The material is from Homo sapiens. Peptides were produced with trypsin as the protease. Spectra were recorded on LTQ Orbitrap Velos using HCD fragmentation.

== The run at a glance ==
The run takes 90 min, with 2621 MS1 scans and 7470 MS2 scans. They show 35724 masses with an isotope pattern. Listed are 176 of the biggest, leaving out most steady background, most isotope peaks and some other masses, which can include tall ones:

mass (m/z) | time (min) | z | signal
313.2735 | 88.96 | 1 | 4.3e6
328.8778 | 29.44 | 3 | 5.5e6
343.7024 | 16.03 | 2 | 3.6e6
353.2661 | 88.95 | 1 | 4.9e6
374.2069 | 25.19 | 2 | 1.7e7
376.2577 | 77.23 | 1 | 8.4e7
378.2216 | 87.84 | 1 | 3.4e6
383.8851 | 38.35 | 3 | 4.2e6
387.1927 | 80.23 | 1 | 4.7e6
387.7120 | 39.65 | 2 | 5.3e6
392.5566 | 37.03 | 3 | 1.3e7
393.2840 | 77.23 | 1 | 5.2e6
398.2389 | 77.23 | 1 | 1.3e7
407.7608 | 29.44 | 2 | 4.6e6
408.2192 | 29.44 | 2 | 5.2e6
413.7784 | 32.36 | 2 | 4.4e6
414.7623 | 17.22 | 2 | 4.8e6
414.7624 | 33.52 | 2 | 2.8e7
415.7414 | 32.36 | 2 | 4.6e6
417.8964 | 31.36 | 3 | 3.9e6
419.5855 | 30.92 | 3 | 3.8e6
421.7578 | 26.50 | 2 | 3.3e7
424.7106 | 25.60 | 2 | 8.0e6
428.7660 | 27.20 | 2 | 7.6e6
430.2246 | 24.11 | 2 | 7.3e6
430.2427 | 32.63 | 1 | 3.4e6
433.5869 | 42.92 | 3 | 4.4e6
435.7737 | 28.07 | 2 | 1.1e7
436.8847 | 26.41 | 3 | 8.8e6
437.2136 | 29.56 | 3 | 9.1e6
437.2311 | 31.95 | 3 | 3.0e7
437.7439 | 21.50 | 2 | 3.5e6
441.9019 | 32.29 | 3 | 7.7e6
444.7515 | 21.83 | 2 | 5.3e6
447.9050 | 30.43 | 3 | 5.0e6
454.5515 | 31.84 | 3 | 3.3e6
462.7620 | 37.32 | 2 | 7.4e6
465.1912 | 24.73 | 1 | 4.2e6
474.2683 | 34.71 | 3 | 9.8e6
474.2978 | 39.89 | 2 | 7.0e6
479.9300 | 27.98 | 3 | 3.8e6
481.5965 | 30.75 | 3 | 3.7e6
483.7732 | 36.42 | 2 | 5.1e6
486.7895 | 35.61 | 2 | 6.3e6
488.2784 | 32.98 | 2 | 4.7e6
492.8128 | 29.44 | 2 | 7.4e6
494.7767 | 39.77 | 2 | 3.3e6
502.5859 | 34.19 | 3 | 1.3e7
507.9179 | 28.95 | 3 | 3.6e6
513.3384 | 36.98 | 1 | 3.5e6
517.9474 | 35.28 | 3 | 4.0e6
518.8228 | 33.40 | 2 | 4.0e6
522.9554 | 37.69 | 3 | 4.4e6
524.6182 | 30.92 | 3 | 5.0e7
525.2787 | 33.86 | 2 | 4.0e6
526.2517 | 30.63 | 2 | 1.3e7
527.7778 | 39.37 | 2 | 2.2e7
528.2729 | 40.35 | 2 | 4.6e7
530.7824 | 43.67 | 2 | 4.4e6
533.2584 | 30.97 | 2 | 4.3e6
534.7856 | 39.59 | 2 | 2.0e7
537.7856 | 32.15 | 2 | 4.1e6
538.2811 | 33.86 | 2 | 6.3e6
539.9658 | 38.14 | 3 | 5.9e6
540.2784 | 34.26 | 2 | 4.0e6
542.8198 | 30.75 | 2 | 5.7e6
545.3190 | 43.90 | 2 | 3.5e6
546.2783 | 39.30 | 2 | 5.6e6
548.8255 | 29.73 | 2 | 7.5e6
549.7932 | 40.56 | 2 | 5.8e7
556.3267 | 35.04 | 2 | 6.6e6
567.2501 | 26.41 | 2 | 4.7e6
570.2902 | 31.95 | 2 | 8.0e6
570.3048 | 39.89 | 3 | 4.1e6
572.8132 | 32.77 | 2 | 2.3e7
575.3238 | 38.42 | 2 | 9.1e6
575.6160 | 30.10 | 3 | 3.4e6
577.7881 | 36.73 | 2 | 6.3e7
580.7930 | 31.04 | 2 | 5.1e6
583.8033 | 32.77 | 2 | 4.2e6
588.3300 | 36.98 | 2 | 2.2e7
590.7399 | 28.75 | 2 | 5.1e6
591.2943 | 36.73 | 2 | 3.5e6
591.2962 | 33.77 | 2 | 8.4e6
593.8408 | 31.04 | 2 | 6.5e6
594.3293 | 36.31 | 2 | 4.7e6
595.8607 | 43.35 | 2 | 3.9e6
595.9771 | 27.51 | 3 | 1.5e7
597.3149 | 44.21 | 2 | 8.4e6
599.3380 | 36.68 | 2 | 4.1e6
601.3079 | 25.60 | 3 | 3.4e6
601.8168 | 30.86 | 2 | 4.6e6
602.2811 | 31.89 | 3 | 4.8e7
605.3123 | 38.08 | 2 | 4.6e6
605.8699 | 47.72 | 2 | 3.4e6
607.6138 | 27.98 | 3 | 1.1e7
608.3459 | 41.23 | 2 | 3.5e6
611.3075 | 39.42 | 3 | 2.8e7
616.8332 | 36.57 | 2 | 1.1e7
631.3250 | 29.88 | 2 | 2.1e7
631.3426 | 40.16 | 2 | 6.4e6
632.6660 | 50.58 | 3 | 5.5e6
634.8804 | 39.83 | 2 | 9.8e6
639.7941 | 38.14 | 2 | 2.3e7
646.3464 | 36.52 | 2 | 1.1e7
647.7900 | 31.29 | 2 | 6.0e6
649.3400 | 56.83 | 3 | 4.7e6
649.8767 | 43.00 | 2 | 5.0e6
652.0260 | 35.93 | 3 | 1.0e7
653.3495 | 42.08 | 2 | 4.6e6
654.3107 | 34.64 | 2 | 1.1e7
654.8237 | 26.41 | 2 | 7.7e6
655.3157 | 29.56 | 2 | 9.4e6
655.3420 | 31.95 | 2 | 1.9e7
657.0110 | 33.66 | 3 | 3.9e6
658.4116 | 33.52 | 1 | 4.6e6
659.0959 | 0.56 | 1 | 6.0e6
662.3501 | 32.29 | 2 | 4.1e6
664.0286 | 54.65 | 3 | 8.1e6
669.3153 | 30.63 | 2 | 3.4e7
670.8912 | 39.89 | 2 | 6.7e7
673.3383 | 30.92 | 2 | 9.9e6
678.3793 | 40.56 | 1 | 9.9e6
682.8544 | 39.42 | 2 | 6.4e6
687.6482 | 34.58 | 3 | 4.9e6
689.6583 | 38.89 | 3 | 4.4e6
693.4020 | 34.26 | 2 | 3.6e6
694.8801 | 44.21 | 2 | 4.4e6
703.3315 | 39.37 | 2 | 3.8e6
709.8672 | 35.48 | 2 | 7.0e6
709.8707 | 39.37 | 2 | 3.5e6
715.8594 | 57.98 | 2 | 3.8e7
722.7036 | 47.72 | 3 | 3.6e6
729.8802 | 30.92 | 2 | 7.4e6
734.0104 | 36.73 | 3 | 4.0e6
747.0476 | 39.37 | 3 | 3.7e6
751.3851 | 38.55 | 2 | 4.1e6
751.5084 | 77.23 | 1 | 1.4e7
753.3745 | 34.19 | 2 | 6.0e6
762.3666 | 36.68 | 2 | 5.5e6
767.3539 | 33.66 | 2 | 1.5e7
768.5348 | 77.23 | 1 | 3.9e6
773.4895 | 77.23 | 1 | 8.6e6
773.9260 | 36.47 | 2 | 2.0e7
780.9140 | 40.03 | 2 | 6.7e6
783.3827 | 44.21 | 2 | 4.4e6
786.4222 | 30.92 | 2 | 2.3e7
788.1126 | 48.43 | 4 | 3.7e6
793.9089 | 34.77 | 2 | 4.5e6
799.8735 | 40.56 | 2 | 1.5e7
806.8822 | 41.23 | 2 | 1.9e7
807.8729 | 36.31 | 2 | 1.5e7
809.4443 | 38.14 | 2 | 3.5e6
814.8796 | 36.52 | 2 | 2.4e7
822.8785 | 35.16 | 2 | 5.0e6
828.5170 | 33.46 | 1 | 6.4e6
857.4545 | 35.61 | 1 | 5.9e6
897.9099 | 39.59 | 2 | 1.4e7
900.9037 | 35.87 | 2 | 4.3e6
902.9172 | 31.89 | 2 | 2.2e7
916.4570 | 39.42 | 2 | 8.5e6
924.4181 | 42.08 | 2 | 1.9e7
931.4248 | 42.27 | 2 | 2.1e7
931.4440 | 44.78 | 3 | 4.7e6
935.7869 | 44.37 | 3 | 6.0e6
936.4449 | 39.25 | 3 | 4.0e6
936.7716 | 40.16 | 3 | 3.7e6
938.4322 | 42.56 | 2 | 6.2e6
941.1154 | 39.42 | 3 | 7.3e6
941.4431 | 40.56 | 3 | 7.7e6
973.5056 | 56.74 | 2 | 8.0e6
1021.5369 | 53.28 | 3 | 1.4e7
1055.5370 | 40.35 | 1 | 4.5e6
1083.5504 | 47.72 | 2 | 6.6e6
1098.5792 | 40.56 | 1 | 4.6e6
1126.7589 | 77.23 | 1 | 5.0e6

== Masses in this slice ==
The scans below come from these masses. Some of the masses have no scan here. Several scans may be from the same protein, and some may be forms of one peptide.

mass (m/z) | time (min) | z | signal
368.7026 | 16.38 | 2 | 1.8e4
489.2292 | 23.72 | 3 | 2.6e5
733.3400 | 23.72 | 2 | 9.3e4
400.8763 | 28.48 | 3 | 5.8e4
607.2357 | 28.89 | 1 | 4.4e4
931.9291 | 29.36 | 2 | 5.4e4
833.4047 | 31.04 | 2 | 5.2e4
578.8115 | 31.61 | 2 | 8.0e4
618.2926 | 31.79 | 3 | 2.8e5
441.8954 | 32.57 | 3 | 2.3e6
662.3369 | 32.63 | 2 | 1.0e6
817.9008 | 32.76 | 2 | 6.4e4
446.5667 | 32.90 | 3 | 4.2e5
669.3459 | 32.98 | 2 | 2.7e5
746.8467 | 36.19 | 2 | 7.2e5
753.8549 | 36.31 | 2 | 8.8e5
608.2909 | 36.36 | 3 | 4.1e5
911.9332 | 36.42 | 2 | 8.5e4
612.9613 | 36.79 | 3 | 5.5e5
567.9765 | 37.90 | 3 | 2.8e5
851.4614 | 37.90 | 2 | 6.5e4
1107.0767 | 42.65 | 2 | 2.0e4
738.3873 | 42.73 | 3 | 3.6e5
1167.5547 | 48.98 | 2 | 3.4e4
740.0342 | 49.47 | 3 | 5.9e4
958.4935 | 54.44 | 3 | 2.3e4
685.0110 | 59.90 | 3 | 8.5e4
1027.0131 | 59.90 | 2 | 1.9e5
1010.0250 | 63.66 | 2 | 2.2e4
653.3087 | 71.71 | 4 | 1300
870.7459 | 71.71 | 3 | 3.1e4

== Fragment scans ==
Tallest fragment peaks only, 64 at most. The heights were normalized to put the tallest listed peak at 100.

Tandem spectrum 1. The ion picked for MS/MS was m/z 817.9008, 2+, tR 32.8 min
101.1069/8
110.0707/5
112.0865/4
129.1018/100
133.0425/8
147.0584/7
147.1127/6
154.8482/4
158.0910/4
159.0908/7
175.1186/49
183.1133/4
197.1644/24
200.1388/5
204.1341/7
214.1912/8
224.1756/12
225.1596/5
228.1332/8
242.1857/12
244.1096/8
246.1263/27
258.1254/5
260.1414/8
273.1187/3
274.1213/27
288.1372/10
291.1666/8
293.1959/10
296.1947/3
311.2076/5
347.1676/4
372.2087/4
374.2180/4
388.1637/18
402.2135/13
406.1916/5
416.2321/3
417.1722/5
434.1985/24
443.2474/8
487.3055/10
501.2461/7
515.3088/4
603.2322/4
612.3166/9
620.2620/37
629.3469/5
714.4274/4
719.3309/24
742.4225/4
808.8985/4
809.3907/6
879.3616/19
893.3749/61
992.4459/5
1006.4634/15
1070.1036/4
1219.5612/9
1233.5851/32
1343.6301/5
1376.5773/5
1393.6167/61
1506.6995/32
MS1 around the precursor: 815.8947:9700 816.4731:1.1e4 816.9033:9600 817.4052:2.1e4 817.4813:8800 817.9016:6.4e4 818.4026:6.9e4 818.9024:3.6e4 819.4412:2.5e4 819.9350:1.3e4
Interpretation: KLC(cam)LNIC(pam)VGESGDR (good, 90%)
Labelled peaks:
101.1069 → a1+
112.0865 → Imm-R-NH3
133.0425 → Imm-C(cam)
158.0910 → y1-NH3+
175.1186 → y1+
200.1388 → int(LN-CO)
214.1912 → a2+
224.1756 → b2-H2O+
225.1596 → b2-NH3+
228.1332 → int(LN)
242.1857 → b2+
246.1263 → int(LC(cam)-CO)
260.1414 → int(IC(pam)-CO)
273.1187 → y2-NH3+
274.1213 → int(LC(cam))
288.1372 → int(IC(pam))
347.1676 → y3+
374.2180 → a3+
388.1637 → int(C(cam)LN)
402.2135 → b3+
417.1722 → y4-NH3+
434.1985 → y4+
501.2461 → int(LC(cam)LN)
603.2322 → y6-NH3+
612.3166 → b5-NH3+
620.2620 → y6+
629.3469 → b5+
714.4274 → a6+
719.3309 → y7+
742.4225 → b6+
808.8985 → p-H2O++
809.3907 → p-NH3++
893.3749 → y8+
1006.4634 → y9+
1233.5851 → y11+
1393.6167 → y12+
1506.6995 → y13+

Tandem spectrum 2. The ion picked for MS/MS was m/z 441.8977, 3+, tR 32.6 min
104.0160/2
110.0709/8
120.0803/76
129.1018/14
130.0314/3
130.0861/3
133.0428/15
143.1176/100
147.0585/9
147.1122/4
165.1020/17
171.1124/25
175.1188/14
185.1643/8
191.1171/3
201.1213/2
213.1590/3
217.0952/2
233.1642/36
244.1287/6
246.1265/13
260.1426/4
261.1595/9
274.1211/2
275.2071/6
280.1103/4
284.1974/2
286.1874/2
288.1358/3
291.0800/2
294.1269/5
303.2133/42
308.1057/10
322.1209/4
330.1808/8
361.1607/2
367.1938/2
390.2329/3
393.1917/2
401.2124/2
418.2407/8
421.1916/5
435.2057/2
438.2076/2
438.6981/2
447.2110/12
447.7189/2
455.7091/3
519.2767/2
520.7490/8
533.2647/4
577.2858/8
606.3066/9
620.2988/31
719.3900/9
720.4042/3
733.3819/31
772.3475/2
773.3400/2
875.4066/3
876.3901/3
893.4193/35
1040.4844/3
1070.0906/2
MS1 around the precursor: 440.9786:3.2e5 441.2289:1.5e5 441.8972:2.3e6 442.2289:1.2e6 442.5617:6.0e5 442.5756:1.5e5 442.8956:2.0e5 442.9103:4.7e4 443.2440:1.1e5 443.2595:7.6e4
Interpretation: AVLFC(cam)LSDDKR (firm, 99%)
Labelled peaks:
120.0803 → Imm-F
133.0428 → Imm-C(cam)
143.1176 → a2+
171.1124 → b2+
175.1188 → y1+
185.1643 → int(VL-CO)
201.1213 → int(LS)
213.1590 → int(VL)
233.1642 → int(LF-CO)
244.1287 → int(DK)
246.1265 → int(C(cam)L-CO)
261.1595 → int(LF)
274.1211 → int(C(cam)L)
280.1103 → int(FC(cam)-CO)
284.1974 → b3+
286.1874 → y2-NH3+
303.2133 → y2+
308.1057 → int(FC(cam))
367.1938 → y6++
401.2124 → y3-NH3+
418.2407 → y3+
421.1916 → int(LFC(cam))
438.2076 → y7-H2O++
438.6981 → y7-NH3++
447.2110 → y7++
520.7490 → y8++
533.2647 → y4+
577.2858 → y9++
620.2988 → y5+
733.3819 → y6+
875.4066 → y7-H2O+
876.3901 → y7-NH3+
893.4193 → y7+
1040.4844 → y8+

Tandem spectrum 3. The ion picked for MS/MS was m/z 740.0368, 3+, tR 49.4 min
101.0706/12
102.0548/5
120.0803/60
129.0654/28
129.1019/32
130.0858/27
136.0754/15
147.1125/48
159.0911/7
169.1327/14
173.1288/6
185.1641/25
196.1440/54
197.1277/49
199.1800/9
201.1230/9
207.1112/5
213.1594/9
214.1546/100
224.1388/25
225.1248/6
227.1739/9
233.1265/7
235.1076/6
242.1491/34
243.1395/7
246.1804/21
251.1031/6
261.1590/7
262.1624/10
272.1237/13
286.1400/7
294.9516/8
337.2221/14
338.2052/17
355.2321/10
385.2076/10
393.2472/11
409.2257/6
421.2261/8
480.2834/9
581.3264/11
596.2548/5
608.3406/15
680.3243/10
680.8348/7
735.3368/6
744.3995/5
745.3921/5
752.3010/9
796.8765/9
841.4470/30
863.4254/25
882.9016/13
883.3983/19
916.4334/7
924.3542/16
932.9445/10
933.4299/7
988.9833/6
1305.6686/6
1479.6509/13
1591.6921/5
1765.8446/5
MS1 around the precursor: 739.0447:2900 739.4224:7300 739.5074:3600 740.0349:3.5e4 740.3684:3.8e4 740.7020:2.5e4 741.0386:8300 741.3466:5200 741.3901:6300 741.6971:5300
Interpretation: QILVGDIGDTVEDPYTSFVK with a sodium ion in place of a proton (+21.982 Da); the site is not settled (good, 90%)
Labelled peaks:
101.0706 → a1+
102.0548 → Imm-E
120.0803 → Imm-F
129.1019 → y1-H2O+
130.0858 → y1-NH3+
136.0754 → Imm-Y
147.1125 → y1+
173.1288 → int(TV-CO)
185.1641 → int(LV-CO)
197.1277 → y3++
199.1800 → int(IL-CO)
201.1230 → int(TV)
207.1112 → int(SF-CO)
213.1594 → int(LV)
214.1546 → a2+
224.1388 → b2-H2O+
225.1248 → b2-NH3+
227.1739 → int(IL)
235.1076 → int(SF)
242.1491 → b2+
246.1804 → y2+
272.1237 → int(VGD)
286.1400 → int(GDI)
337.2221 → b3-H2O+
338.2052 → b3-NH3+
355.2321 → b3+
385.2076 → int(LVGD)
393.2472 → y3+
421.2261 → y7++
480.2834 → y4+
581.3264 → y5+
608.3406 → b6-H2O+
744.3995 → y6+
796.8765 → y14++
841.4470 → y7+
882.9016 → y16++
883.3983 → y16++ isotope
988.9833 → y18++
1479.6509 → y13+

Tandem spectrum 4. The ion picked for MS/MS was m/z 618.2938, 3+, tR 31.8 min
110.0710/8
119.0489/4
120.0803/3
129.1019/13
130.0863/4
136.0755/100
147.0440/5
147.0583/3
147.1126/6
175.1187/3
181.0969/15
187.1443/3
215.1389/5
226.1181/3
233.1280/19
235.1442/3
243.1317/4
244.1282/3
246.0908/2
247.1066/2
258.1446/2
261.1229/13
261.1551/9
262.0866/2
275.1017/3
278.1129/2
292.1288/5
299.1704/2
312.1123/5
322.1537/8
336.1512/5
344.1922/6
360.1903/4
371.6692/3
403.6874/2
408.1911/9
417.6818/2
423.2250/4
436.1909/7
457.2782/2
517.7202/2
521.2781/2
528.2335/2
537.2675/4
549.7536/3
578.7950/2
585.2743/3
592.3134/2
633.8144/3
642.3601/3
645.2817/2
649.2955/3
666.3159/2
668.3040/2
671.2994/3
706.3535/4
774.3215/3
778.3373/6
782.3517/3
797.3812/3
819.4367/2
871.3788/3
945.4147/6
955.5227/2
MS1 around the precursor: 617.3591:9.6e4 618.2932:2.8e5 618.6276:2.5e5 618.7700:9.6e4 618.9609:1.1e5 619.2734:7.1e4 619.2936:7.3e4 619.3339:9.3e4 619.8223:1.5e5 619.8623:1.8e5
Interpretation: YPYVC(pam)HAELNAIM(ox)NK (fair, 70%)
Labelled peaks:
110.0710 → Imm-H
129.1019 → y1-H2O+
130.0863 → y1-NH3+
136.0755 → Imm-Y
147.1126 → y1+
215.1389 → int(EL-CO)
233.1280 → a2+
243.1317 → int(EL)
244.1282 → y2-NH3+
261.1229 → b2+
261.1551 → y2+
262.0866 → int(M(ox)N)
299.1704 → int(LNA)
312.1123 → int(C(pam)H)
344.1922 → y3-CH4SO+
360.1903 → int(PYV)
408.1911 → y3+
417.6818 → b6++
457.2782 → y4-CH4SO+
517.7202 → b8++
521.2781 → y4+
578.7950 → y10++
592.3134 → y5+
642.3601 → y6-CH4SO+
671.2994 → int(PYVC(pam)H)
706.3535 → y6+
819.4367 → y7+
955.5227 → y9-CH4SO+

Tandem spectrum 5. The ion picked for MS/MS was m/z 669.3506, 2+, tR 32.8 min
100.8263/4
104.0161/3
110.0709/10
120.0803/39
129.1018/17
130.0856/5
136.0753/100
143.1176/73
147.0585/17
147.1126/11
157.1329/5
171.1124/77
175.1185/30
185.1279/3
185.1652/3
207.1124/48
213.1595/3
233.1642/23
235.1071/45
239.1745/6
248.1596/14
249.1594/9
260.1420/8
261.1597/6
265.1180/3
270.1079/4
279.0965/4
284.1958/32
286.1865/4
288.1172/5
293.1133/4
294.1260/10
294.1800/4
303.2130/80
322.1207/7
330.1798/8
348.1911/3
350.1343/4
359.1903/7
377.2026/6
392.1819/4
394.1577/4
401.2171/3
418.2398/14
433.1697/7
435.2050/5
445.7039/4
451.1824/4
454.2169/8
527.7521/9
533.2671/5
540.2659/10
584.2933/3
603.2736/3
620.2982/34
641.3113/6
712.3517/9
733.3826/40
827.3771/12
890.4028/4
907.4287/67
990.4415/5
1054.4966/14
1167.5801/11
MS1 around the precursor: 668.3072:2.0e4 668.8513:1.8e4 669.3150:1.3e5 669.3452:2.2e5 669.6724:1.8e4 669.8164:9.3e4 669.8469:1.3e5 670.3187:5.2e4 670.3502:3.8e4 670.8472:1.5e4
Against scan 2, this peptide measures about 14.02 Da heavier. Shared peaks include that scan's b2+, b3+, y1+, y2+, y3+, y4+, y5+ and y6+. Shifted by that mass, divided by the ion's charge: scan 2's y7+ to 907.4287, y7++ to 454.2169, y8+ to 1054.4966, y8++ to 527.7521, y9++ to 584.2933.
Interpretation: AVLFC(pam)LSDDKR (good, 90%)
Labelled peaks:
120.0803 → Imm-F
143.1176 → a2+
171.1124 → b2+
175.1185 → y1+
185.1652 → int(VL-CO)
213.1595 → int(VL)
233.1642 → int(LF-CO)
261.1597 → int(LF)
284.1958 → b3+
286.1865 → y2-NH3+
294.1260 → int(FC(pam)-CO)
303.2130 → y2+
322.1207 → int(FC(pam))
401.2171 → y3-NH3+
418.2398 → y3+
435.2050 → int(LFC(pam))
445.7039 → y7-NH3++
454.2169 → y7++
527.7521 → y8++
533.2671 → y4+
584.2933 → y9++
603.2736 → y5-NH3+
620.2982 → y5+
733.3826 → y6+
890.4028 → y7-NH3+
907.4287 → y7+
1054.4966 → y8+
1167.5801 → y9+

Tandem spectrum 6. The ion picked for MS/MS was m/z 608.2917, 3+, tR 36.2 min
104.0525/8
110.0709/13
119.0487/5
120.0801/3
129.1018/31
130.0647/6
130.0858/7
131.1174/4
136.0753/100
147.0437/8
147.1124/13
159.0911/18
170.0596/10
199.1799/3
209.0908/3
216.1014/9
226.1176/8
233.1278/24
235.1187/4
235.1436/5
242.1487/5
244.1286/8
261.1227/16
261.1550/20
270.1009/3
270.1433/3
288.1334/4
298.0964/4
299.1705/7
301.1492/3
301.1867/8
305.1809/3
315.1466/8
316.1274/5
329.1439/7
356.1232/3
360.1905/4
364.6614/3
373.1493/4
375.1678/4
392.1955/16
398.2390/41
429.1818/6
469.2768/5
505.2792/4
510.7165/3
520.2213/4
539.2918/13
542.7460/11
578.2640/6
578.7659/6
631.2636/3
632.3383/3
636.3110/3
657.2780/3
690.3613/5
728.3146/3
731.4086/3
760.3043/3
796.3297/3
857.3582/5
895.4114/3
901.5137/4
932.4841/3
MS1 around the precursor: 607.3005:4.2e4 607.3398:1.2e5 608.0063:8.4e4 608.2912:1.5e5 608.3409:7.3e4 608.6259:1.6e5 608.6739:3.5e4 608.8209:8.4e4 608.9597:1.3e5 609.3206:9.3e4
Interpretation: YPYVC(cam)HAELNAIMNK (firm, 99%)
Labelled peaks:
104.0525 → Imm-M
110.0709 → Imm-H
129.1018 → y1-H2O+
130.0858 → y1-NH3+
136.0753 → Imm-Y
147.1124 → y1+
233.1278 → a2+
244.1286 → y2-NH3+
261.1227 → b2+
261.1550 → y2+
270.1009 → int(C(cam)H-CO)
298.0964 → int(C(cam)H)
299.1705 → int(LNA)
360.1905 → int(PYV)
375.1678 → y3-NH3+
392.1955 → y3+
505.2792 → y4+
510.7165 → b8++
520.2213 → int(PYVC(cam))
657.2780 → int(PYVC(cam)H)
690.3613 → y6+
728.3146 → int(PYVC(cam)HA)
932.4841 → y8+

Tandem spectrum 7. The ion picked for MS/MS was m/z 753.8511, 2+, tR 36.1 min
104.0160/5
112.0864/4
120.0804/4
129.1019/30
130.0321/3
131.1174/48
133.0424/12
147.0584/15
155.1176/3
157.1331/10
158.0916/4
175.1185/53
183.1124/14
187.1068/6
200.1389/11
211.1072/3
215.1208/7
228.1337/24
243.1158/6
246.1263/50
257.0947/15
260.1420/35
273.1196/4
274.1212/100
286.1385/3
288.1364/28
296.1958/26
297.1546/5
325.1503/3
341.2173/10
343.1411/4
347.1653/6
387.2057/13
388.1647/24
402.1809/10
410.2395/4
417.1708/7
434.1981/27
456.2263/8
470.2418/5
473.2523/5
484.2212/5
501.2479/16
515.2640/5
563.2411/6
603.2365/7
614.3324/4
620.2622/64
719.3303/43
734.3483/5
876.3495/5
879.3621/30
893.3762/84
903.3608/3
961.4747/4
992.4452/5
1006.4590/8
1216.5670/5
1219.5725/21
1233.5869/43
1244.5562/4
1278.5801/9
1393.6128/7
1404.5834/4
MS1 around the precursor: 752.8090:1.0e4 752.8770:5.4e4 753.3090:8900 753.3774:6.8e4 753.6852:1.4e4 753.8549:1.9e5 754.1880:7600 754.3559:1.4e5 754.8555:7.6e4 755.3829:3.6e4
Compared with scan 1, this peptide measures about 128.10 Da lighter. Recurring here: scan 1's y3+, y4+, y6+, y7+, y8+, y9+, y11+ and y12+. Moved by the same mass: scan 1's b3+ to 274.1212 (b2+ here), b5+ to 501.2479 (b4+ here), b6+ to 614.3324 (b5+ here).
Interpretation: LC(cam)LNIC(pam)VGESGDR (good, 90%)
Labelled peaks:
112.0864 → Imm-R-NH3
133.0424 → Imm-C(cam)
158.0916 → y1-NH3+
175.1185 → y1+
200.1389 → int(LN-CO)
228.1337 → int(LN)
246.1263 → a2+
260.1420 → int(IC(pam)-CO)
273.1196 → y2-NH3+
274.1212 → b2+
286.1385 → int(VGE)
288.1364 → int(IC(pam))
341.2173 → int(LNI)
347.1653 → y3+
387.2057 → b3+
388.1647 → int(C(cam)LN)
402.1809 → int(NIC(pam))
417.1708 → y4-NH3+
434.1981 → y4+
473.2523 → a4+
484.2212 → b4-NH3+
501.2479 → b4+
515.2640 → int(LNIC(pam))
563.2411 → y5+
603.2365 → y6-NH3+
614.3324 → b5+
620.2622 → y6+
719.3303 → y7+
876.3495 → y8-NH3+
893.3762 → y8+
1006.4590 → y9+
1216.5670 → y11-NH3+
1233.5869 → y11+
1393.6128 → y12+

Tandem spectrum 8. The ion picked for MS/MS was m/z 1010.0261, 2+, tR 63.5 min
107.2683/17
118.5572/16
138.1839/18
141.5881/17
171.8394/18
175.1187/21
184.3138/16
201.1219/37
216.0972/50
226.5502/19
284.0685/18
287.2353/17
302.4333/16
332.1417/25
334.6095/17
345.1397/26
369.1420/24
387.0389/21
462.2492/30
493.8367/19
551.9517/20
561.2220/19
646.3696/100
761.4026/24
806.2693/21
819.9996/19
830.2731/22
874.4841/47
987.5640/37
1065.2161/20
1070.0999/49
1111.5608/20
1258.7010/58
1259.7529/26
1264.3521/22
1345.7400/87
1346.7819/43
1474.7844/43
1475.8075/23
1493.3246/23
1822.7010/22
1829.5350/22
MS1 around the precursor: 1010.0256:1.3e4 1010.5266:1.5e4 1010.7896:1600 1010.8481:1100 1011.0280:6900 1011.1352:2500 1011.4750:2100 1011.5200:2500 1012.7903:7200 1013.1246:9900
Interpretation: LSSQEESIGTLLDAIIC(pam)R (fair, 75%)
Labelled peaks:
175.1187 → y1+
201.1219 → b2+
216.0972 → int(SQ)
332.1417 → y2-NH3+
345.1397 → int(SQE)
462.2492 → y3+
646.3696 → y5+
761.4026 → y6+
874.4841 → y7+
987.5640 → y8+
1258.7010 → y11+
1345.7400 → y12+
1474.7844 → y13+

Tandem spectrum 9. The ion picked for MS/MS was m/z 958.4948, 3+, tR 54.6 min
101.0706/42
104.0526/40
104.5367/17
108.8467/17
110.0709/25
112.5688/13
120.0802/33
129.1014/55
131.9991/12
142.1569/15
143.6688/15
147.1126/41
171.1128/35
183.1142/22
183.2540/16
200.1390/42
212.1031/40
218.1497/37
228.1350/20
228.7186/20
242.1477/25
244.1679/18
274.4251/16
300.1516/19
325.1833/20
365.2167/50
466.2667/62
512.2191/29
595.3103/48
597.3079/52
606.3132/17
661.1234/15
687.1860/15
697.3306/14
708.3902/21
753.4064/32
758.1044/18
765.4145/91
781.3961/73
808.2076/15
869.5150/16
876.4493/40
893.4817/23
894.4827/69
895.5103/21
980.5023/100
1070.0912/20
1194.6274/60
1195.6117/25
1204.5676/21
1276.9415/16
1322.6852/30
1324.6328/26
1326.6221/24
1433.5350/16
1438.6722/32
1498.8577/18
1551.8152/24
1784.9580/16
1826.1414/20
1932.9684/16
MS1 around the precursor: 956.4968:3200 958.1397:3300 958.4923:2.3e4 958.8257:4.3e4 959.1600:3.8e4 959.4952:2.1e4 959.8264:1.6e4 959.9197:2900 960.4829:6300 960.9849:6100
Interpretation: LGVTC(cam)IHIQNGMNLQTLSQGLETFAK (firm, 99%)
Labelled peaks:
101.0706 → Imm-Q
104.0526 → Imm-M
110.0709 → Imm-H
120.0802 → Imm-F
129.1014 → y1-H2O+
147.1126 → y1+
171.1128 → b2+
183.1142 → y3++
200.1390 → y2-H2O+
218.1497 → y2+
228.1350 → int(NL)
242.1477 → int(IQ)
365.2167 → y3+
466.2667 → y4+
595.3103 → y5+
597.3079 → b11++
708.3902 → y6+
753.4064 → a7+
765.4145 → y7+
781.3961 → b7+
876.4493 → y8-NH3+
893.4817 → y8+
894.4827 → b8+
980.5023 → y9+
1194.6274 → y11+
1195.6117 → b22-H2O++
1322.6852 → y12+
1324.6328 → b12+
1438.6722 → b13+

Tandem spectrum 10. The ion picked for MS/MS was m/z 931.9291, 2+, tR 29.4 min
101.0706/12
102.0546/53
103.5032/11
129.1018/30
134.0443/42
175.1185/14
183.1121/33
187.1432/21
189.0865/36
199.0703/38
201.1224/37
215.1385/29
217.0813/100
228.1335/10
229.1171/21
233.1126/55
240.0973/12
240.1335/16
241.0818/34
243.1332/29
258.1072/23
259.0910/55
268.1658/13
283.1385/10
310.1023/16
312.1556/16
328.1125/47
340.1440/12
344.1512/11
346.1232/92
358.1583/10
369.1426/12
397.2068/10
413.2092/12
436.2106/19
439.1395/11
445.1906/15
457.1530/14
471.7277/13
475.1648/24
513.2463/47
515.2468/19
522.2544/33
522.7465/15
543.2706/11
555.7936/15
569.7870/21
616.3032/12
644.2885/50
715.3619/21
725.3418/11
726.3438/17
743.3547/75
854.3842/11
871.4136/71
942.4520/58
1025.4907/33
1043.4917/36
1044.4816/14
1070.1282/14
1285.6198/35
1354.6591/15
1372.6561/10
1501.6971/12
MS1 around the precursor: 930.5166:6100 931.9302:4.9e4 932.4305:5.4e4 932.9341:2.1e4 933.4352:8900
Interpretation: KEEQEVQATLESEEVD (firm, 99%)
Labelled peaks:
101.0706 → Imm-Q
102.0546 → Imm-E
134.0443 → y1+
187.1432 → int(TL-CO)
189.0865 → int(ES-CO)
199.0703 → int(ES-H2O)
201.1224 → int(EV-CO)
215.1385 → int(TL)
217.0813 → int(ES)
228.1335 → int(VQ)
229.1171 → int(EV)
233.1126 → y2+
240.0973 → int(EQ-H2O)
240.1335 → b2-H2O+
241.0818 → int(EE-H2O)
243.1332 → int(LE)
258.1072 → int(EQ)
259.0910 → int(EE)
328.1125 → int(ESE-H2O)
346.1232 → int(ESE)
358.1583 → int(EEV)
445.1906 → int(SEEV)
471.7277 → b8++
475.1648 → int(ESEE)
513.2463 → b9-H2O++
515.2468 → b4+
522.2544 → b9++
569.7870 → b10-H2O++
644.2885 → b5+
715.3619 → a6+
725.3418 → b6-H2O+
743.3547 → b6+
854.3842 → b7-NH3+
871.4136 → b7+
942.4520 → b8+
1025.4907 → b9-H2O+
1043.4917 → b9+
1285.6198 → b11+
1354.6591 → b12-H2O+
1372.6561 → b12+
1501.6971 → b13+

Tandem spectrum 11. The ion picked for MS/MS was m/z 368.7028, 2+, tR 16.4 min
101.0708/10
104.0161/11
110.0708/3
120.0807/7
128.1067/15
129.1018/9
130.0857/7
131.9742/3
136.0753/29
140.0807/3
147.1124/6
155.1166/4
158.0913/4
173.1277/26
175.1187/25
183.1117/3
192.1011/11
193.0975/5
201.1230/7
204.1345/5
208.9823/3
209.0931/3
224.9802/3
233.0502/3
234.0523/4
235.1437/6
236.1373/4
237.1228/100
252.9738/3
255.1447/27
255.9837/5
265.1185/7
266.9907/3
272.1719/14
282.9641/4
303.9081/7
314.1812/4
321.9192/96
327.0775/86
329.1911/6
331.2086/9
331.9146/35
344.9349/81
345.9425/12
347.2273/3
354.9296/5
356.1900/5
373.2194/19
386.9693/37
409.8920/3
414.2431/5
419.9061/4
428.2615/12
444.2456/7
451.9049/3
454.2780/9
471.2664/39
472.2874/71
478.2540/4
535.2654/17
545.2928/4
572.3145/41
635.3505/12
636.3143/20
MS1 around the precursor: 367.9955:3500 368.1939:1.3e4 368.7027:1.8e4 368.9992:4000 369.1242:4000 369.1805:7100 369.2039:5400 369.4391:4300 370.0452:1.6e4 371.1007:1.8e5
Interpretation: no reliable match

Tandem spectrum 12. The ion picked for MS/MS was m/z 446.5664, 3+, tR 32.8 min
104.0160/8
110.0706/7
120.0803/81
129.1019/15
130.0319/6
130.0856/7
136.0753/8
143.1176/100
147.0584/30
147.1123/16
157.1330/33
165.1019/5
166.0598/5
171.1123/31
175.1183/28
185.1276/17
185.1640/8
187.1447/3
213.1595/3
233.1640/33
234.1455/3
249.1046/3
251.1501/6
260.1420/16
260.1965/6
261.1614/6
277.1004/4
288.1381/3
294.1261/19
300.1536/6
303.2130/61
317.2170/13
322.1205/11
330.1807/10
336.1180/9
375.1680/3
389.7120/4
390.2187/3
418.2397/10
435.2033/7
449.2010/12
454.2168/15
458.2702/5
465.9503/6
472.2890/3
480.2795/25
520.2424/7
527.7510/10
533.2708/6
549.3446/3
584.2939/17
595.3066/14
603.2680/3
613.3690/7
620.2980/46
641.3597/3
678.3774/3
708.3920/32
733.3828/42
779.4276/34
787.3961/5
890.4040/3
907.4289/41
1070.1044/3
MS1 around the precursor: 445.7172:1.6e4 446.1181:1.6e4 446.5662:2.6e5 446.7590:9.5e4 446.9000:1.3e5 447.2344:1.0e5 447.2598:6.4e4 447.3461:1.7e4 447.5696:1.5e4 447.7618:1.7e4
The same neutral mass as scan 5, in a different charge state and at about the same time. Recurring here: scan 5's y3+, y4+, y5+, y6+, y7+, y7++, y8++ and y9++.
Interpretation: AVLFC(pam)LSDDKR (good, 90%)
Labelled peaks:
120.0803 → Imm-F
143.1176 → a2+
171.1123 → b2+
175.1183 → y1+
185.1640 → int(VL-CO)
213.1595 → int(VL)
233.1640 → int(LF-CO)
260.1420 → int(C(pam)L-CO)
261.1614 → int(LF)
288.1381 → int(C(pam)L)
294.1261 → int(FC(pam)-CO)
303.2130 → y2+
322.1205 → int(FC(pam))
375.1680 → int(C(pam)LS)
418.2397 → y3+
435.2033 → int(LFC(pam))
454.2168 → y7++
527.7510 → y8++
533.2708 → y4+
584.2939 → y9++
603.2680 → y5-NH3+
620.2980 → y5+
733.3828 → y6+
890.4040 → y7-NH3+
907.4289 → y7+

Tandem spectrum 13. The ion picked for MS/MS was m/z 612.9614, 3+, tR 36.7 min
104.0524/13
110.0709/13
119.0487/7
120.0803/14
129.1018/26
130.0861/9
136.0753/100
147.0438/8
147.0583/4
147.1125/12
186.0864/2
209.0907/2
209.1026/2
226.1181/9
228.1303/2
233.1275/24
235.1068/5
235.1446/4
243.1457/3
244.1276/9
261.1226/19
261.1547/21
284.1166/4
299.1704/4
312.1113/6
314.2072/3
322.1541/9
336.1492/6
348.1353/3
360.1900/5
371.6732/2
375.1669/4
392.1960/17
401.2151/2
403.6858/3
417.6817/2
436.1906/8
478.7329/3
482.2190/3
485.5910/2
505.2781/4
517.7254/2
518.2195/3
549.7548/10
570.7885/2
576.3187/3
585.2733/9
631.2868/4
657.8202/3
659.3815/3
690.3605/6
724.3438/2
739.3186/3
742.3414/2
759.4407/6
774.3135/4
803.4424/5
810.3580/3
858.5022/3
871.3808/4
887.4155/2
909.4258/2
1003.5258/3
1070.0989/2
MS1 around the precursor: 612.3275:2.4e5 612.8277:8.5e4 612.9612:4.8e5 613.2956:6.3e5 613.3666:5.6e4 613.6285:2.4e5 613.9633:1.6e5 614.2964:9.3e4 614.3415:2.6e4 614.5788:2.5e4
Relative to scan 6, the neutral mass is about 14.01 Da heavier. Recurring here: scan 6's b2+, y1+, y2+, y3+, y4+ and y6+. Shifted by that mass, divided by the ion's charge: that scan's b8++ to 517.7254.
Interpretation: YPYVC(pam)HAELNAIMNK (good, 90%)
Labelled peaks:
104.0524 → Imm-M
110.0709 → Imm-H
129.1018 → y1-H2O+
130.0861 → y1-NH3+
136.0753 → Imm-Y
147.1125 → y1+
186.0864 → int(NA)
209.1026 → int(HA)
233.1275 → a2+
243.1457 → y2-H2O+
244.1276 → y2-NH3+
261.1226 → b2+
261.1547 → y2+
284.1166 → int(C(pam)H-CO)
299.1704 → int(LNA)
312.1113 → int(C(pam)H)
360.1900 → int(PYV)
375.1669 → y3-NH3+
392.1960 → y3+
417.6817 → b6++
482.2190 → int(VC(pam)HA)
505.2781 → y4+
517.7254 → b8++
570.7885 → y10++
576.3187 → y5+
631.2868 → b10++
657.8202 → y11++
690.3605 → y6+
803.4424 → y7+
1003.5258 → y9+

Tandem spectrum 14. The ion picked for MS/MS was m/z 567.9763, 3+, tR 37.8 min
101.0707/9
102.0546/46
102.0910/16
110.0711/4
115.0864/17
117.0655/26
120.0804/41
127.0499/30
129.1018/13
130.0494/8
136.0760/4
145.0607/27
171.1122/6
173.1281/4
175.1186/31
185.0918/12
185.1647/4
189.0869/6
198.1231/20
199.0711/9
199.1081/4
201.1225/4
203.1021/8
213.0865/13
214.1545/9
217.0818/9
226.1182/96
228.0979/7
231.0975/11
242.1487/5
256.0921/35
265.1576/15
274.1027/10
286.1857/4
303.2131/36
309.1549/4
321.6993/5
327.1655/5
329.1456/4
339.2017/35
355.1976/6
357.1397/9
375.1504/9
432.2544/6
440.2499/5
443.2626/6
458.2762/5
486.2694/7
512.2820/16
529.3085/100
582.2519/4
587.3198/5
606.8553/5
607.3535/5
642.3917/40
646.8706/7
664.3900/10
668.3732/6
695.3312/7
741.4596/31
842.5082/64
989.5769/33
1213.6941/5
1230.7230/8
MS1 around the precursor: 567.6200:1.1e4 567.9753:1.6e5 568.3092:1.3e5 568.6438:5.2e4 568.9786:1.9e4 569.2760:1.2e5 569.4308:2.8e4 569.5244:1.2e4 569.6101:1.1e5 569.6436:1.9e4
Interpretation: GSETPQLFTVLPEKR (firm, 99%)
Labelled peaks:
101.0707 → Imm-Q
102.0546 → Imm-E
117.0655 → a2+
120.0804 → Imm-F
127.0499 → b2-H2O+
145.0607 → b2+
171.1122 → int(TP-CO)
173.1281 → int(TV-CO)
175.1186 → y1+
189.0869 → int(SE-CO)
198.1231 → int(PQ-CO)
199.0711 → int(SE-H2O)
199.1081 → int(TP)
201.1225 → int(TV)
203.1021 → int(ET-CO)
213.0865 → int(ET-H2O)
214.1545 → int(QL-CO)
217.0818 → int(SE)
226.1182 → int(PQ)
231.0975 → int(ET)
242.1487 → int(QL)
256.0921 → b3-H2O+
265.1576 → y4++
274.1027 → b3+
286.1857 → y2-NH3+
303.2131 → y2+
309.1549 → int(TPQ-H2O)
321.6993 → y5++
327.1655 → int(TPQ)
339.2017 → int(PQL)
355.1976 → int(PEK)
357.1397 → b4-H2O+
375.1504 → b4+
432.2544 → y3+
440.2499 → int(TPQL)
486.2694 → int(PQLF)
512.2820 → y4-NH3+
529.3085 → y4+
582.2519 → b6-H2O+
587.3198 → int(PQLFT)
606.8553 → y10-H2O++
607.3535 → y10-NH3++
642.3917 → y5+
664.3900 → y11++
695.3312 → b7-H2O+
741.4596 → y6+
842.5082 → y7+
989.5769 → y8+
1213.6941 → y10-NH3+
1230.7230 → y10+

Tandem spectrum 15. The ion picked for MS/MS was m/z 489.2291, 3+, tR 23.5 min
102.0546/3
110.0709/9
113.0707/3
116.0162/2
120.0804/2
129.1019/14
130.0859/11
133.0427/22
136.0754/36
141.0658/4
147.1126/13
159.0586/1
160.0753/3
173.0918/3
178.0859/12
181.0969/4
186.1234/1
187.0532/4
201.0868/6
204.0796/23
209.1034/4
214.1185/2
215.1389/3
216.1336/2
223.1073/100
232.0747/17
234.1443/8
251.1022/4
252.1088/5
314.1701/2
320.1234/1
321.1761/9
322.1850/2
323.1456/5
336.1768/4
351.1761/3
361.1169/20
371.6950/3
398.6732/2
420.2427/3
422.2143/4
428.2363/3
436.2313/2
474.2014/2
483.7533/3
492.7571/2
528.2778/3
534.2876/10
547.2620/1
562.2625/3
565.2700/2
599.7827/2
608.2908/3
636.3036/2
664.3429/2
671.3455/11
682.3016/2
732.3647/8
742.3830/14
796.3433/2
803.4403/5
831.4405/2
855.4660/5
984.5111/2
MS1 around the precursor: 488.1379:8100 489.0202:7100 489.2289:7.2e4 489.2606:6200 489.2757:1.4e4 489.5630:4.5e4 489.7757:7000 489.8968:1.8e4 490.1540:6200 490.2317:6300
Interpretation: SYC(cam)AEIAHNVSSK (firm, 99%)
Labelled peaks:
102.0546 → Imm-E
110.0709 → Imm-H
129.1019 → y1-H2O+
130.0859 → y1-NH3+
133.0427 → Imm-C(cam)
136.0754 → Imm-Y
147.1126 → y1+
173.0918 → int(AE-CO)
186.1234 → int(NV-CO)
201.0868 → int(AE)
204.0796 → int(C(cam)A-CO)
209.1034 → int(AH)
214.1185 → int(NV)
216.1336 → y2-H2O+
223.1073 → a2+
232.0747 → int(C(cam)A)
234.1443 → y2+
251.1022 → b2+
252.1088 → int(HN)
314.1701 → int(AEI)
321.1761 → y3+
322.1850 → int(IAH)
323.1456 → int(AHN)
336.1768 → y6++
351.1761 → int(HNV)
361.1169 → int(C(cam)AE)
371.6950 → y7++
420.2427 → y4+
422.2143 → int(AHNV)
428.2363 → y8++
436.2313 → int(IAHN)
474.2014 → int(C(cam)AEI)
483.7533 → y9-H2O++
492.7571 → y9++
528.2778 → y10++
534.2876 → y5+
599.7827 → y11-NH3++
608.2908 → y11++
671.3455 → y6+
742.3830 → y7+
855.4660 → y8+
984.5111 → y9+

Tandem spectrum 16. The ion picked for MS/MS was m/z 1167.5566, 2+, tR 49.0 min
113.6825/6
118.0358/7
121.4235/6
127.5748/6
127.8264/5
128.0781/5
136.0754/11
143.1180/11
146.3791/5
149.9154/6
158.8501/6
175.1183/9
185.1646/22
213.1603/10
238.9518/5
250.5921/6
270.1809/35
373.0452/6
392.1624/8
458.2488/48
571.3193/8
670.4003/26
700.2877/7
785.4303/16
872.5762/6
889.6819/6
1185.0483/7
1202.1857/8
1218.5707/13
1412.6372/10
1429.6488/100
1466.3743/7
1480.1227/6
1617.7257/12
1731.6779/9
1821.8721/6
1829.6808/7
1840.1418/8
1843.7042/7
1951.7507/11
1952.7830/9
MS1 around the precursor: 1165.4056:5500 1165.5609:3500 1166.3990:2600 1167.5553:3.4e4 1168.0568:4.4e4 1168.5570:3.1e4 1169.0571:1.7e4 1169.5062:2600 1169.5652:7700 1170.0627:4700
Interpretation: unidentified

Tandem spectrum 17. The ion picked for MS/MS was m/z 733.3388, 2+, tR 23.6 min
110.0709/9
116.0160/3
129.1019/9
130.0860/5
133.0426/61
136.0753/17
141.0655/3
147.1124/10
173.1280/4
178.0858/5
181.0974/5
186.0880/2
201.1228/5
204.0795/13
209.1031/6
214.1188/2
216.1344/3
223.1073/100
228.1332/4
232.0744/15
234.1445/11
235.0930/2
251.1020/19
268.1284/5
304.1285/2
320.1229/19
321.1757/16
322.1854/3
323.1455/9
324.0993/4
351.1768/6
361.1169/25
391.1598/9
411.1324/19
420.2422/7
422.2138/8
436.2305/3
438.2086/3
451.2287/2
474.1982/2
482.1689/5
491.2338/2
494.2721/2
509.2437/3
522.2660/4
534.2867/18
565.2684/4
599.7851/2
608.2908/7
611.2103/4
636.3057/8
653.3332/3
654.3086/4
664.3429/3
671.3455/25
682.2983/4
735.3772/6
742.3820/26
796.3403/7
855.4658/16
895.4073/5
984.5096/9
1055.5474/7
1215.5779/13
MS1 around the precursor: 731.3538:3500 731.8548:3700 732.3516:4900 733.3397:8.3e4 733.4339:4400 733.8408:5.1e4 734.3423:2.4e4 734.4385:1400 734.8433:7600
The same neutral mass as scan 15, in a different charge state and at about the same time. Recurring here: that scan's y3+, y4+, y5+, y6+, y7+, y8+, y9+ and y11++.
Interpretation: SYC(cam)AEIAHNVSSK (firm, 99%)
Labelled peaks:
110.0709 → Imm-H
129.1019 → y1-H2O+
130.0860 → y1-NH3+
133.0426 → Imm-C(cam)
136.0753 → Imm-Y
147.1124 → y1+
204.0795 → int(C(cam)A-CO)
209.1031 → int(AH)
214.1188 → int(NV)
216.1344 → y2-H2O+
223.1073 → a2+
232.0744 → int(C(cam)A)
234.1445 → y2+
251.1020 → b2+
321.1757 → y3+
322.1854 → int(IAH)
323.1455 → int(AHN)
324.0993 → int(YC(cam))
351.1768 → int(HNV)
361.1169 → int(C(cam)AE)
411.1324 → b3+
420.2422 → y4+
422.2138 → int(AHNV)
436.2305 → int(IAHN)
438.2086 → int(HNVS)
451.2287 → int(EIAH)
474.1982 → int(C(cam)AEI)
482.1689 → b4+
534.2867 → y5+
608.2908 → y11++
611.2103 → b5+
653.3332 → y6-H2O+
671.3455 → y6+
742.3820 → y7+
855.4658 → y8+
984.5096 → y9+
1055.5474 → y10+
1215.5779 → y11+

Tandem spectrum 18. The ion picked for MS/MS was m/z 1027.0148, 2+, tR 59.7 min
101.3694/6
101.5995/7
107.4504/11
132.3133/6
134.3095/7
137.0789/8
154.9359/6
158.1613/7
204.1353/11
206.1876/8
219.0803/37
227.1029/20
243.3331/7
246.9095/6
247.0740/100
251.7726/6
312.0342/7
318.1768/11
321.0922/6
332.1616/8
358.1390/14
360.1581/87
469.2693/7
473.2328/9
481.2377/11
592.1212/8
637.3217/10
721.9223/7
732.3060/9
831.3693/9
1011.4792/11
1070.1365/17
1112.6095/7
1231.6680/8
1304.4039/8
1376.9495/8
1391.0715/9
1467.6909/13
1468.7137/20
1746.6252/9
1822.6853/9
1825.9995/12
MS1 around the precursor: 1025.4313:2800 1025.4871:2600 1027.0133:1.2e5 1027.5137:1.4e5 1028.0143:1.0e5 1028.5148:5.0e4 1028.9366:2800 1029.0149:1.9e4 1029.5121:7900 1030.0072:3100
Interpretation: DMIILPEMVGSMVGVYNGK (good, 90%)
Labelled peaks:
204.1353 → y2+
219.0803 → a2+
227.1029 → int(PE)
247.0740 → b2+
318.1768 → y3+
332.1616 → a3+
358.1390 → int(PEM)
360.1581 → b3+
481.2377 → y4+
637.3217 → y6+
1011.4792 → y10+
1467.6909 → y14+

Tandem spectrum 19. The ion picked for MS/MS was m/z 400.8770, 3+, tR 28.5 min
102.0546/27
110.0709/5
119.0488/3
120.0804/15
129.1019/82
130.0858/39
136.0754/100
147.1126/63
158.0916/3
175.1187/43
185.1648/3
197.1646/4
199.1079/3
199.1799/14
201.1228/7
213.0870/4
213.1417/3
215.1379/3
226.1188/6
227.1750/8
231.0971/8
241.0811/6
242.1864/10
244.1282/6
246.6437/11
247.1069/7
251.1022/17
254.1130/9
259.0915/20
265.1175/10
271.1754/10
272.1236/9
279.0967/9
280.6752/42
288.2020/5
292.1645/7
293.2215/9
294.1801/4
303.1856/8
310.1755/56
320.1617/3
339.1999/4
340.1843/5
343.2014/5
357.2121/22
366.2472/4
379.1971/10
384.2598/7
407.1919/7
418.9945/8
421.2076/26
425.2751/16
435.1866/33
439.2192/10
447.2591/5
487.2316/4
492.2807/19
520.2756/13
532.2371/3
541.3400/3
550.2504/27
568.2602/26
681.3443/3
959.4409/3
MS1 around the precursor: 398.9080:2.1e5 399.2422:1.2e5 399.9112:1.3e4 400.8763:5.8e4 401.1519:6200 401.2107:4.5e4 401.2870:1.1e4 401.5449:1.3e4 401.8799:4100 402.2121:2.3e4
Interpretation: LKDYLEEYK (firm, 99%)
Labelled peaks:
102.0546 → Imm-E
129.1019 → y1-H2O+
130.0858 → y1-NH3+
136.0754 → Imm-Y
147.1126 → y1+
231.0971 → int(EE-CO)
241.0811 → int(EE-H2O)
242.1864 → b2+
244.1282 → int(KD)
251.1022 → int(DY-CO)
259.0915 → int(EE)
279.0967 → int(DY)
292.1645 → y2-H2O+
310.1755 → y2+
339.1999 → b3-H2O+
340.1843 → b3-NH3+
357.2121 → b3+
407.1919 → int(KDY)
421.2076 → y3-H2O+
439.2192 → y3+
492.2807 → a4+
520.2756 → b4+
550.2504 → y4-H2O+
568.2602 → y4+
681.3443 → y5+
959.4409 → y7+

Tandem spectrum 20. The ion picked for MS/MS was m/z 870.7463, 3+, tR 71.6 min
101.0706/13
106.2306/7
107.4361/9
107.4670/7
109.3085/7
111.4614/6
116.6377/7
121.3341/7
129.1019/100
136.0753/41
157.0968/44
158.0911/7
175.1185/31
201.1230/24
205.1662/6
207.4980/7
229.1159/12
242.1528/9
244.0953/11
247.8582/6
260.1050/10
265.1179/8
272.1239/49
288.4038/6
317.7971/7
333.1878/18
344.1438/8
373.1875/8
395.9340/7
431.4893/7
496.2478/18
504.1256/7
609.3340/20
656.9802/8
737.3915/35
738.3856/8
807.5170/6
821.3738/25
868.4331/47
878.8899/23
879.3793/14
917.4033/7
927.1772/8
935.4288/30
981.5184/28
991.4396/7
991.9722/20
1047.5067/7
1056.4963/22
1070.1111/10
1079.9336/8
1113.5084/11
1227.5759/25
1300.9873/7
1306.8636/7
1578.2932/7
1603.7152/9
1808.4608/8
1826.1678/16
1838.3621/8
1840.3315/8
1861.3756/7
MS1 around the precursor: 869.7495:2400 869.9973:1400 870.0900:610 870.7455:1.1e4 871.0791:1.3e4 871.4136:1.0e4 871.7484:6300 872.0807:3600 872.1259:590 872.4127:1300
Interpretation: GVDLDQLLDMSYEQLMQLYSAR + a sodium ion in place of a proton (+21.982 Da) (site open) (good, 90%)
Labelled peaks:
101.0706 → Imm-Q
129.1019 → a2+
136.0753 → Imm-Y
157.0968 → b2+
158.0911 → y1-NH3+
175.1185 → y1+
201.1230 → int(DL-CO)
229.1159 → int(DL)
260.1050 → int(MQ)
272.1239 → b3+
333.1878 → y3+
344.1438 → int(DLD)
373.1875 → int(QLM)
496.2478 → y4+
609.3340 → y5+
737.3915 → y6+
821.3738 → y13++
868.4331 → y7+
878.8899 → y14++
935.4288 → y15++
981.5184 → y8+
991.9722 → y16++
1113.5084 → y18++
1227.5759 → y20++

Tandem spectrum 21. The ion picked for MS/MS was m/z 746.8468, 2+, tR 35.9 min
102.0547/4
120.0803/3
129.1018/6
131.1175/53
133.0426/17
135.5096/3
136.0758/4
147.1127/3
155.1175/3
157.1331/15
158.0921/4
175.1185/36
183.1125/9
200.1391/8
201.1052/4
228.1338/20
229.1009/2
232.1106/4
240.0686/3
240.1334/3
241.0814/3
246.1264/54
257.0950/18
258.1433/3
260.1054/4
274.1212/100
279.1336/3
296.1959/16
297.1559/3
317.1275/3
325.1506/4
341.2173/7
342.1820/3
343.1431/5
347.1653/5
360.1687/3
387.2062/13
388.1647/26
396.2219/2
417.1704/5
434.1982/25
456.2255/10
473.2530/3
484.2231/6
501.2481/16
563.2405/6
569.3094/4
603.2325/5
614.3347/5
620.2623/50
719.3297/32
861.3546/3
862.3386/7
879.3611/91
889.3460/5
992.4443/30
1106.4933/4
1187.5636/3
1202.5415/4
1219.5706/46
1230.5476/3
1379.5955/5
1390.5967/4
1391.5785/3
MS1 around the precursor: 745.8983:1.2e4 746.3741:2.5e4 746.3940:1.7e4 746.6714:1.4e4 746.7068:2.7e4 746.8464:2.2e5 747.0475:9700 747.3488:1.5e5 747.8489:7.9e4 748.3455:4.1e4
Relative to scan 7, this peptide measures about 14.01 Da lighter. The peaks in common include scan 7's b4+, b5+, y1+, y3+, y4+, y5+, y6+ and y7+. Moved by the same mass: scan 7's y8+ to 879.3611, y9+ to 992.4443, y11+ to 1219.5706, y12+ to 1379.5955.
Interpretation: LC(cam)LNIC(cam)VGESGDR (firm, 99%)
Labelled peaks:
102.0547 → Imm-E
133.0426 → Imm-C(cam)
158.0921 → y1-NH3+
175.1185 → y1+
200.1391 → int(LN-CO)
228.1338 → int(LN)
232.1106 → int(C(cam)V-CO)
246.1264 → a2+
260.1054 → int(C(cam)V)
274.1212 → b2+
317.1275 → int(C(cam)VG)
341.2173 → int(LNI)
347.1653 → y3+
360.1687 → y7++
387.2062 → b3+
388.1647 → int(C(cam)LN)
417.1704 → y4-NH3+
434.1982 → y4+
473.2530 → a4+
484.2231 → b4-NH3+
501.2481 → b4+
563.2405 → y5+
603.2325 → y6-NH3+
614.3347 → b5+
620.2623 → y6+
719.3297 → y7+
861.3546 → y8-H2O+
862.3386 → y8-NH3+
879.3611 → y8+
992.4443 → y9+
1106.4933 → y10+
1202.5415 → y11-NH3+
1219.5706 → y11+
1379.5955 → y12+

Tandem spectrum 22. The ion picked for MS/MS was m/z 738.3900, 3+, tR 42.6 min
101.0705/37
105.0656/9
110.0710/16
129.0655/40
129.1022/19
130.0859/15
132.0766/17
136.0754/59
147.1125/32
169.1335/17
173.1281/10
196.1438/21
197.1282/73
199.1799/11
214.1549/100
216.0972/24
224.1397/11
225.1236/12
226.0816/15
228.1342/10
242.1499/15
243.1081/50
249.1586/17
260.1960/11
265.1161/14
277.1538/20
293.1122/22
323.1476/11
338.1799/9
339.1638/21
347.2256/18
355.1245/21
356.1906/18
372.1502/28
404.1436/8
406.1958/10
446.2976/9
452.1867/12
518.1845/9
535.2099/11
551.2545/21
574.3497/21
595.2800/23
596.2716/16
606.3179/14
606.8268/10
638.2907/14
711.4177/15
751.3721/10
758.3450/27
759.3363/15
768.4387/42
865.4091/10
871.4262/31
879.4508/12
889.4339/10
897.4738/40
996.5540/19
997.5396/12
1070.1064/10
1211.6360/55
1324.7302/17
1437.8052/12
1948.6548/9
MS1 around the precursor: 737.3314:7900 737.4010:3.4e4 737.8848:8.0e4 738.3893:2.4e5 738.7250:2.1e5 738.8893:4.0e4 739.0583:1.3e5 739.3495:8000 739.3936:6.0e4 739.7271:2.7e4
Interpretation: QINQEYLISQVEGHQVSLK (firm, 99%)
Labelled peaks:
101.0705 → a1+
110.0710 → Imm-H
129.1022 → y1-H2O+
130.0859 → y1-NH3+
136.0754 → Imm-Y
147.1125 → y1+
214.1549 → a2+
216.0972 → int(SQ)
224.1397 → b2-H2O+
225.1236 → b2-NH3+
228.1342 → int(IN)
242.1499 → b2+
243.1081 → int(NQ)
249.1586 → int(YL-CO)
260.1960 → y2+
265.1161 → int(EY-CO)
277.1538 → int(YL)
293.1122 → int(EY)
323.1476 → int(GHQ)
338.1799 → b3-H2O+
339.1638 → b3-NH3+
347.2256 → y3+
356.1906 → b3+
372.1502 → int(NQE)
406.1958 → int(EYL)
446.2976 → y4+
452.1867 → int(EGHQ)
535.2099 → int(NQEY)
574.3497 → y5+
595.2800 → b5-H2O+
596.2716 → b5-NH3+
606.3179 → y11++
711.4177 → y6+
758.3450 → b6-H2O+
759.3363 → b6-NH3+
768.4387 → y7+
871.4262 → b7-H2O+
879.4508 → y8-H2O+
889.4339 → b7+
897.4738 → y8+
996.5540 → y9+
1211.6360 → y11+
1324.7302 → y12+
1437.8052 → y13+

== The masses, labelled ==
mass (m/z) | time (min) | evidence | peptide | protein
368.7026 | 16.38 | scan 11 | not assigned | -
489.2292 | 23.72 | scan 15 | SYC(cam)AEIAHNVSSK | RPL32
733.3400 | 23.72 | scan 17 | SYC(cam)AEIAHNVSSK | RPL32
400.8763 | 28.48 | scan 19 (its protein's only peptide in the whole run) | LKDYLEEYK | SOCS2 (rests on one peptide)
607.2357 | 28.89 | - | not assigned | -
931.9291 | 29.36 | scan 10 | KEEQEVQATLESEEVD | DHX9
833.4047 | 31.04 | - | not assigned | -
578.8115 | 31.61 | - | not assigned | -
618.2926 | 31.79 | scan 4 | YPYVC(pam)HAELNAIM(ox)NK (uncertain) | DCTD, if the peptide is right
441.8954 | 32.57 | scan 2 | AVLFC(cam)LSDDKR | CFL2
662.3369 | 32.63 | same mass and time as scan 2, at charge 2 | AVLFC(cam)LSDDKR | CFL2
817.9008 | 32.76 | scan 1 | KLC(cam)LNIC(pam)VGESGDR | RPL11
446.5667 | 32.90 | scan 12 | AVLFC(pam)LSDDKR | CFL2
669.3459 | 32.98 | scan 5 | AVLFC(pam)LSDDKR | CFL2
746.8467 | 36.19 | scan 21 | LC(cam)LNIC(cam)VGESGDR | RPL11
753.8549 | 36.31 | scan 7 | LC(cam)LNIC(pam)VGESGDR | RPL11
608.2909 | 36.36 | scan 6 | YPYVC(cam)HAELNAIMNK | DCTD
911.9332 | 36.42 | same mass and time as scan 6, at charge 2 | YPYVC(cam)HAELNAIMNK | DCTD
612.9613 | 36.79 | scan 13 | YPYVC(pam)HAELNAIMNK | DCTD
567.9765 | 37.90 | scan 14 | GSETPQLFTVLPEKR | SF3B2
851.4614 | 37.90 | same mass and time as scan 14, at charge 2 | GSETPQLFTVLPEKR | SF3B2
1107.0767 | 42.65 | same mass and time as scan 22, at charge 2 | QINQEYLISQVEGHQVSLK | TPRKB
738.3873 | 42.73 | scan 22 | QINQEYLISQVEGHQVSLK | TPRKB
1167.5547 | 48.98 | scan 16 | not assigned | -
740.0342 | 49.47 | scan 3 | QILVGDIGDTVEDPYTSFVK, carrying a sodium ion in place of a proton (+21.982 Da) at an undetermined site | CFL2
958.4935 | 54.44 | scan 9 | LGVTC(cam)IHIQNGMNLQTLSQGLETFAK | MDP1
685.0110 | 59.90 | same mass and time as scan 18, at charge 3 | DMIILPEMVGSMVGVYNGK | RPS15
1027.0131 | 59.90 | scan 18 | DMIILPEMVGSMVGVYNGK | RPS15
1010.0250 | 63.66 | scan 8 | LSSQEESIGTLLDAIIC(pam)R (uncertain) | TPRKB, if the peptide is right
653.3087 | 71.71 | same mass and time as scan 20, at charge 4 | GVDLDQLLDMSYEQLMQLYSAR, carrying a sodium ion in place of a proton (+21.982 Da) at an undetermined site | RPS15
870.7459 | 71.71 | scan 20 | GVDLDQLLDMSYEQLMQLYSAR with a sodium ion in place of a proton (+21.982 Da) (unlocalised) | RPS15

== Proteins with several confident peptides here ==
- Scans 1, 7 and 21: 2 peptides of Large ribosomal subunit protein uL5 (RPL11, P62913). These scans cover residues 19-32 of its 178 residues.
- Scans 2, 3, 5 and 12: 2 peptides of Cofilin-2 (CFL2, Q9Y281). These scans cover residues 35-45 and 54-73 of its 166 residues.
- Scans 18 and 20: 2 peptides of Small ribosomal subunit protein uS19 (RPS15, P62841). These scans cover residues 19-40 and 82-100 of its 145 residues.